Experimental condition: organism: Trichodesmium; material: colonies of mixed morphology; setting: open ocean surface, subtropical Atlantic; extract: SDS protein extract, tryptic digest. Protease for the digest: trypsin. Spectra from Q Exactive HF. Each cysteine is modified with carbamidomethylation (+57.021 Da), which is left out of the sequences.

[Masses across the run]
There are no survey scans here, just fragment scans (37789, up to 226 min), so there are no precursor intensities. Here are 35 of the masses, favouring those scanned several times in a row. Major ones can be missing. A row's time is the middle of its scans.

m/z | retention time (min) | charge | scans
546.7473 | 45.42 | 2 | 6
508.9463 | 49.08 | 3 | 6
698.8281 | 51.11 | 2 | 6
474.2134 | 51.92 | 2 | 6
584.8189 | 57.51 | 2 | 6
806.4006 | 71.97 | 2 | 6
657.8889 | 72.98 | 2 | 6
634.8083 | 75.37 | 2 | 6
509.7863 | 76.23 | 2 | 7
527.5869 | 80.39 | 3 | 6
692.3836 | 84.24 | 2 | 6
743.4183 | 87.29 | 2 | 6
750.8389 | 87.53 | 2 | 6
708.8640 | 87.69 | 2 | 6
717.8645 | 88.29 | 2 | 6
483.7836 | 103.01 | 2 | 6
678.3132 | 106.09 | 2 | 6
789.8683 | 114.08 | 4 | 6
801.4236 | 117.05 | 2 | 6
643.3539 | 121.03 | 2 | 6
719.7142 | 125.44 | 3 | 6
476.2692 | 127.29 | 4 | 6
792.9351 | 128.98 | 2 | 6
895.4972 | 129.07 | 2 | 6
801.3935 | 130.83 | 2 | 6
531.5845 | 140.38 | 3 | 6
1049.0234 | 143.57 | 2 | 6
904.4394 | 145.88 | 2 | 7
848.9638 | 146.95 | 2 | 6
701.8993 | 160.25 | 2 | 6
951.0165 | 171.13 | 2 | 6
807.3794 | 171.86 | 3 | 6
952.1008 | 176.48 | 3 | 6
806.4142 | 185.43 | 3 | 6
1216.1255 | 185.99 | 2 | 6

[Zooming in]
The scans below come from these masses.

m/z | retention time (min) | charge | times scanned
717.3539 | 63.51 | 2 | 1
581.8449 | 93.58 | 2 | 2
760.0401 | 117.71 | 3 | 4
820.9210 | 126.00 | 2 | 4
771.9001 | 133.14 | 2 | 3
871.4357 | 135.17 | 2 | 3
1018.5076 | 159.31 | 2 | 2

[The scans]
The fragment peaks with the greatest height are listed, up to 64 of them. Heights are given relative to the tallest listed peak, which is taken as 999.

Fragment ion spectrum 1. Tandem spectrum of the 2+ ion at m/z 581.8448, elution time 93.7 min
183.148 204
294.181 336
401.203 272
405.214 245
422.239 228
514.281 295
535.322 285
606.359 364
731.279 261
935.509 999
Ranked matches: {"KVSEIAIQFK": 0.99}
Fragment assignments: [(935.509, "y8"), (606.359, "y5"), (294.181, "y2"), (535.322, "y4"), (401.203, "int SEIA"), (405.214, "y3-NH3"), (422.239, "y3")]

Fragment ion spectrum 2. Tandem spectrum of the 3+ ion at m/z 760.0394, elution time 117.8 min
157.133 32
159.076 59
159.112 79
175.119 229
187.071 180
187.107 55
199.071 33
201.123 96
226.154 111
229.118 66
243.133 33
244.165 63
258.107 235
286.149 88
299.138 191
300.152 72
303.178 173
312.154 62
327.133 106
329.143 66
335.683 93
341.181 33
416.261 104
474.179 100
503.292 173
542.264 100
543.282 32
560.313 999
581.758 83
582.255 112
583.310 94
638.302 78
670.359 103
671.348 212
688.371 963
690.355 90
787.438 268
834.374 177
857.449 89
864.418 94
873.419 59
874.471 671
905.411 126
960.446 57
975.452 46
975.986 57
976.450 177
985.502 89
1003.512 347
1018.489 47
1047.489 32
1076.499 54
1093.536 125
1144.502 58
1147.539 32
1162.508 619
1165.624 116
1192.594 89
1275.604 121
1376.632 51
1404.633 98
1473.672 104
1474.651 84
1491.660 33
Ranked matches: {"ADAAGRFPSSSDLESVQGSIQR": 0.99}
Fragment assignments: [(560.313, "y5"), (688.371, "y6"), (874.471, "y8"), (1162.508, "b12"), (1003.512, "y9"), (787.438, "y7"), (258.107, "b3"), (175.119, "y1"), (671.348, "y6-NH3"), (187.071, "b2"), (303.178, "y2"), (503.292, "y4"), (1275.604, "b13"), (582.255, "b12^2 isotope"), (416.261, "y3"), (670.359, "y6-H2O"), (474.179, "int PSSSD"), (542.264, "b6"), (1404.633, "b14"), (201.123, "int SI"), (335.683, "y6-H2O^2"), (985.502, "y9-H2O"), (857.449, "y8-NH3"), (286.149, "y2-NH3"), (1474.651, "b15-NH3"), (581.758, "b12^2"), (159.112, "int SV-CO"), (638.302, "b13^2"), (229.118, "int DL"), (329.143, "b4"), (159.076, "a2"), (873.419, "b9"), (1144.502, "b12-H2O"), (960.446, "b10"), (187.107, "int SV"), (1376.632, "a14"), (243.133, "int LE"), (1491.660, "b15"), (543.282, "y5-NH3"), (1047.489, "b11")]

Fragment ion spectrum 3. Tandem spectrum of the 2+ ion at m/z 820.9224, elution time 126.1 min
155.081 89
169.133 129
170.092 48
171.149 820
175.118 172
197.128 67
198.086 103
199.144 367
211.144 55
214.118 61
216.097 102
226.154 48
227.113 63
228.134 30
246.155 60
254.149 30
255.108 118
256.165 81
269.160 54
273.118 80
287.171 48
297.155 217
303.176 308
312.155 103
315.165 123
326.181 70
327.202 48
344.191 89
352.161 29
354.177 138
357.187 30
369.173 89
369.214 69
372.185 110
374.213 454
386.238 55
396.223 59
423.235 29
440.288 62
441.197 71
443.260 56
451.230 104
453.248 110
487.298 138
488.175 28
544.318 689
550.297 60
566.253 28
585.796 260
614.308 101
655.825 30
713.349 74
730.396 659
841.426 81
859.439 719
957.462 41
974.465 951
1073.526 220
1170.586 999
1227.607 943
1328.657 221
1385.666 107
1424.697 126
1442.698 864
Ranked matches: {"VVGGTGPVDEWGIAGAR": 0.99}
Fragment assignments: [(1170.586, "y11"), (974.465, "y9"), (1227.607, "y12"), (1442.698, "y15"), (171.149, "a2"), (859.439, "y8"), (544.318, "y6"), (730.396, "y7"), (374.213, "y4"), (199.144, "b2"), (303.176, "y3"), (585.796, "y11^2"), (1328.657, "y13"), (1073.526, "y10"), (175.118, "y1"), (487.298, "y5"), (169.133, "int PV-CO"), (1424.697, "y15-H2O"), (315.165, "int VGGT"), (453.248, "b6-H2O"), (1385.666, "y14"), (312.155, "int PVD"), (198.086, "int GGT-H2O"), (216.097, "int GGT"), (614.308, "y12^2"), (369.173, "int GPVD"), (155.081, "int GP"), (841.426, "y8-H2O"), (256.165, "b3"), (273.118, "int GGTG"), (441.197, "int PVDE"), (197.128, "int PV"), (214.118, "int VGG"), (246.155, "y2"), (550.297, "b7-H2O"), (396.223, "b5-H2O"), (655.825, "y13-H2O^2"), (254.149, "int GPV"), (357.187, "y4-NH3"), (488.175, "int DEWG")]

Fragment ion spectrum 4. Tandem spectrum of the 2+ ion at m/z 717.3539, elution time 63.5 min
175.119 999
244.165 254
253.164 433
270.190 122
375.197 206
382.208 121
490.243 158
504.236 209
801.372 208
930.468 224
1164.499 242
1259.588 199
Ranked matches: {"IREFSPAEEAER": 0.90}
Fragment assignments: [(175.119, "y1"), (253.164, "b2-NH3"), (1164.499, "y10"), (930.468, "b8"), (504.236, "y4"), (801.372, "y7"), (375.197, "y3"), (1259.588, "b11"), (270.190, "b2"), (382.208, "b3-NH3")]

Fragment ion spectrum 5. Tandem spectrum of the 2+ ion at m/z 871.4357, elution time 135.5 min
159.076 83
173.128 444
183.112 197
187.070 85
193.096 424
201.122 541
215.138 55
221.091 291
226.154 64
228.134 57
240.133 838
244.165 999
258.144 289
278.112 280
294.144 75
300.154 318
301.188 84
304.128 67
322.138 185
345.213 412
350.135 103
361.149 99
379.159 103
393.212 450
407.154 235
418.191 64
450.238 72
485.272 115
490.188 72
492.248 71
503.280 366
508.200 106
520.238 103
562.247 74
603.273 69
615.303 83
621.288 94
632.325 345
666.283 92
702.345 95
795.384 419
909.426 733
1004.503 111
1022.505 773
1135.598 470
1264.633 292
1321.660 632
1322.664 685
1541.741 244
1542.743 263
Ranked matches: no confident match

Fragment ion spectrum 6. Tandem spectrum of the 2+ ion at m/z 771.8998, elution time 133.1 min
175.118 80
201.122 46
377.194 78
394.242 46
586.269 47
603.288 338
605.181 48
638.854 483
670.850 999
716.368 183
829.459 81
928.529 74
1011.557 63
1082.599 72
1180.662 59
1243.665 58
Ranked matches: {"TTPPAM(+15.99)VLLPEAMR": 0.90}
Fragment assignments: [(670.850, "y12^2"), (638.854, "y12-CH4SO^2"), (603.288, "y5"), (716.368, "y6"), (829.459, "y7"), (175.118, "y1"), (377.194, "y3"), (928.529, "y8"), (1082.599, "y10-CH4SO"), (1011.557, "y9-CH4SO"), (1243.665, "y11"), (586.269, "y5-NH3")]

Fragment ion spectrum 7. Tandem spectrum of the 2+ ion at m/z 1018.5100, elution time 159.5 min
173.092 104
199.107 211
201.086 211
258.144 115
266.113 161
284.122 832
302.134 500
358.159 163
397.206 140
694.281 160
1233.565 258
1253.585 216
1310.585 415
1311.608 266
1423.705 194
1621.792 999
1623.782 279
Ranked matches: {"EATLPTIGDDYTLEQIEK": 0.90}
Fragment assignments: [(1621.792, "y14"), (284.122, "b3-H2O"), (302.134, "b3"), (1253.585, "y10"), (201.086, "b2"), (199.107, "int PT"), (1423.705, "y12"), (397.206, "b4-H2O"), (258.144, "y2-H2O"), (173.092, "a2")]

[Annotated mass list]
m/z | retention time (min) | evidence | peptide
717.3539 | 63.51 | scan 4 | IREFSPAEEAER
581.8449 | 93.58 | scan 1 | KVSEIAIQFK
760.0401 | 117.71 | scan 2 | ADAAGRFPSSSDLESVQGSIQR
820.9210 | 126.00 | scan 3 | VVGGTGPVDEWGIAGAR
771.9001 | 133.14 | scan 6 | TTPPAM(+15.99)VLLPEAMR
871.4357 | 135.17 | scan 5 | unassigned
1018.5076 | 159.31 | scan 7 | EATLPTIGDDYTLEQIEK